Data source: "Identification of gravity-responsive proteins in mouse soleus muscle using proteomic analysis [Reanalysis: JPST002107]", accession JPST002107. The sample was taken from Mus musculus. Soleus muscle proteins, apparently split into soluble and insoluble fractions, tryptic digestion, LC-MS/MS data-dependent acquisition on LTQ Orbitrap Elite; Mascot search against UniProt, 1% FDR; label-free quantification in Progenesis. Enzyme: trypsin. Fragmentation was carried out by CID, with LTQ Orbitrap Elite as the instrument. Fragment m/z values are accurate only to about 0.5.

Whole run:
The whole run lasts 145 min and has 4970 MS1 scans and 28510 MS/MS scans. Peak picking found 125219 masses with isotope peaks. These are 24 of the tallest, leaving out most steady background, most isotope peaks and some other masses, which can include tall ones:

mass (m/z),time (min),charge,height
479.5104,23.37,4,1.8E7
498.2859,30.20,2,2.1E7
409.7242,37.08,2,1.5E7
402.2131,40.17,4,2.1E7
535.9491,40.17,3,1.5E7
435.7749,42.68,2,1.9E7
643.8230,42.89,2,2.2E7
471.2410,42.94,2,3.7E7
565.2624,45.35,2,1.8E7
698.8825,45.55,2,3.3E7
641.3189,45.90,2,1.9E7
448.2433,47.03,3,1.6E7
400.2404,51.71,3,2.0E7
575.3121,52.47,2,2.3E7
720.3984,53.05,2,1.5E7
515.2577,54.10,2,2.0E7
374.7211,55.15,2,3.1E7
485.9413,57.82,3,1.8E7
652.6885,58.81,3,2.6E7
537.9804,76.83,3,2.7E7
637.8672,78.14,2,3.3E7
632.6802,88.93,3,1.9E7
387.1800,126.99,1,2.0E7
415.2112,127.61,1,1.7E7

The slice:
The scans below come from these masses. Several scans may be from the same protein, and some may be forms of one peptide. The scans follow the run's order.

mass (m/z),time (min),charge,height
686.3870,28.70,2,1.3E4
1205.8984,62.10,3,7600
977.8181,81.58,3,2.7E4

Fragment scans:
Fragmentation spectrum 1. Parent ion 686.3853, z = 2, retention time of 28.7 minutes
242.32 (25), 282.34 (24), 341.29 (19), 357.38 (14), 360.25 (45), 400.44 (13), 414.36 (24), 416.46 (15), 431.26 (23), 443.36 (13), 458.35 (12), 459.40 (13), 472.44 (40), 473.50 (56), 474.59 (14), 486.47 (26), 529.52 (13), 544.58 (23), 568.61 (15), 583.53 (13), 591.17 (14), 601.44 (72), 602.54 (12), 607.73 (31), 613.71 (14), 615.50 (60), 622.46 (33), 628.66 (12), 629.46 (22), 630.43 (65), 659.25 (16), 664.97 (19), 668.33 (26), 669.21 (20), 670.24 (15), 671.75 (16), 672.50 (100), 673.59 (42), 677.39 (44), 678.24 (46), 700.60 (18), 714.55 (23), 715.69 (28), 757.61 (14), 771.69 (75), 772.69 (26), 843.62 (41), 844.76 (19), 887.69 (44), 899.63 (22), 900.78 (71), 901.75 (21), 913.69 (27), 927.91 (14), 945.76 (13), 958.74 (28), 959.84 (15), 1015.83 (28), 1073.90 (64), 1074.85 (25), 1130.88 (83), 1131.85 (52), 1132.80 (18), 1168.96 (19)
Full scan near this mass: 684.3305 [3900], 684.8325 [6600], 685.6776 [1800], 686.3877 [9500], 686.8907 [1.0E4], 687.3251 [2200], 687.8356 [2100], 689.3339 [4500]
Fragment annotation: y3 +LRK = 416.46, y4 +Q = 544.58, y5 +A = 615.50, y6 +V = 714.55, y7 +E = 843.62, y8 +D = 958.74, y9 +D = 1073.90, y10++ +K = 601.44, b3 +(cam)-LKD = 414.36, b4 +D = 529.52, b6 +EV = 757.61, b2-NH3 = 282.34, prec-H2O++ = 677.39, y7 iso1 = 844.76, y8 iso1 = 959.84, y9 iso1 = 1074.85
Top hit: (cam)-LKDDEVAQLRK - low; LKDDEVAQLRK(cam) - very low; LK(cam)DDEVAQLRK - very low
Protein: L-lactate dehydrogenase B chain (Ldhb, P16125), if the peptide is right

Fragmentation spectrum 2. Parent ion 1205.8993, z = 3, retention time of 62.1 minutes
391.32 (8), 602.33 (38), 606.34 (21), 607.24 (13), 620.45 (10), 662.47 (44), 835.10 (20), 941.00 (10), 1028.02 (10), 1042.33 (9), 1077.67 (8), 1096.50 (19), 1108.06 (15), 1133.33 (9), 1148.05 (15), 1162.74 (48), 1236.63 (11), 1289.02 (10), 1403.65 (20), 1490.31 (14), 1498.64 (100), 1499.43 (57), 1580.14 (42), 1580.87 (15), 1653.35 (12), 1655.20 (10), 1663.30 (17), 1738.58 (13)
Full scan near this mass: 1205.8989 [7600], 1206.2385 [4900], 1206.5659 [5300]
Fragment annotation: y5 = 662.47, y10 = 1289.02, y11 +N(deam) = 1403.65, y13++ +HK = 835.10, y16++ +QEE = 1028.02, y17++ +C(cam) = 1108.06, y19++ +AW = 1236.63, y24++ = 1498.64, y25++ +Y = 1580.14, b5 = 620.45, b28+++ = 1148.05, b5-H2O = 602.33
Top hit: EAQKYPNAELAWC(cam)QEEHKN(deam)QGYYDYVKPR - low; EAQKYPNAELAWC(cam)QEEHKNQ(deam)GYYDYVKPR - very low
Protein: 2-oxoglutarate dehydrogenase complex component E1 (Ogdh, Q60597), if the peptide is right

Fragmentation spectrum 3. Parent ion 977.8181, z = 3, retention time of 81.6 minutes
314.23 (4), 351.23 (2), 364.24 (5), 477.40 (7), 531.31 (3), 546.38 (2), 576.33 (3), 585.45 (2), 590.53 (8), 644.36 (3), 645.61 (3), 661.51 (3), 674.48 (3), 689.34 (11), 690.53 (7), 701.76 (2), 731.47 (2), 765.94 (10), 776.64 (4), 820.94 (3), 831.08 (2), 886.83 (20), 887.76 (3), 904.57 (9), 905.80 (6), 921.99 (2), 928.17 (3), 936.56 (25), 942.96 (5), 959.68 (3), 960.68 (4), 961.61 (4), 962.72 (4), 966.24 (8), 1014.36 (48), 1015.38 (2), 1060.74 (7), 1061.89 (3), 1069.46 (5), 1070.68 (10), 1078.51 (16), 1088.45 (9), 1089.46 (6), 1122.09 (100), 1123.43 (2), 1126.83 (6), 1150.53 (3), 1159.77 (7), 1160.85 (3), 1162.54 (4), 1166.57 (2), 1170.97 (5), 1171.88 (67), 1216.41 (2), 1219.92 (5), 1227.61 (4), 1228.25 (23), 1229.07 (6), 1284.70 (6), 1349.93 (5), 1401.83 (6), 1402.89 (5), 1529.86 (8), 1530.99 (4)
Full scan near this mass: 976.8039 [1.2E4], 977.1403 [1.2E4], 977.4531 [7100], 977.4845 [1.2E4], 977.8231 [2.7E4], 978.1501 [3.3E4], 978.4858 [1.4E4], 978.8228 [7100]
Fragment annotation: y12 = 1529.86, y14++ +N(deam)Q = 886.83, y15++ +V = 936.56, y17++ +GV = 1014.36, y18++ +Q = 1078.51, y19++ +S = 1122.09, y20++ +V = 1171.88, y21++ +L = 1228.25, y22++ +L = 1284.70, b3 +YAE = 364.24, b4 +L = 477.40, b5 +L = 590.53, b6 +V = 689.34, b7 +S = 776.64, b8 +Q = 904.57, b9 +G = 961.61, b10 +V = 1060.74, b11 +V = 1159.77, a6 = 661.51, b10 iso1 = 1061.89, b11 iso1 = 1160.85, y12 iso1 = 1530.99
Top hit: YAELLVSQGVVN(deam)QPEYEEEISKYDK - very low; YAELLVSQGVVNQ(deam)PEYEEEISKYDK - very low
Protein: 2-oxoglutarate dehydrogenase complex component E1 (Ogdh, Q60597), if the peptide is right

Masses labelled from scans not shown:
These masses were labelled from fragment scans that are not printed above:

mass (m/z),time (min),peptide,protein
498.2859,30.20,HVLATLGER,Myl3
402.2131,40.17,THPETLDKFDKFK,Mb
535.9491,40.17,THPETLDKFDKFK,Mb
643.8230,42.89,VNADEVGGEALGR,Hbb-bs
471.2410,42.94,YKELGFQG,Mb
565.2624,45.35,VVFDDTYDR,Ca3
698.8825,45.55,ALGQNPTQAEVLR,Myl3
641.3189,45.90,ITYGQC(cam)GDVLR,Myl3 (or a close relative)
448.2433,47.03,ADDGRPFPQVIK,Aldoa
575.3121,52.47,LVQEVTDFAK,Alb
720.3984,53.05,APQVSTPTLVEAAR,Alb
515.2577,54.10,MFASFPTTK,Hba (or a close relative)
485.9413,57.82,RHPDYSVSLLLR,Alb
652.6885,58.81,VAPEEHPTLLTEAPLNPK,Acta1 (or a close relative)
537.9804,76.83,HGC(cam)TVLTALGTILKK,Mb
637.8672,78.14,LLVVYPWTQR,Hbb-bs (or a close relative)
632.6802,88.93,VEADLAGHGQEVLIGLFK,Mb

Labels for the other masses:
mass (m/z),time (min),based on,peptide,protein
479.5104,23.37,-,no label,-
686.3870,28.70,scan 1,(cam)-LKDDEVAQLRK (only a guess),"Ldhb, if the peptide is right"
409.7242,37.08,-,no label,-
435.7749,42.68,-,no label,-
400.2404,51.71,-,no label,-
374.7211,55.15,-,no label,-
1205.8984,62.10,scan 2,EAQKYPNAELAWC(cam)QEEHKN(deam)QGYYDYVKPR (uncertain),"Ogdh, if the peptide is right"
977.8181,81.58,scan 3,YAELLVSQGVVN(deam)QPEYEEEISKYDK (only a guess),"Ogdh, if the peptide is right"
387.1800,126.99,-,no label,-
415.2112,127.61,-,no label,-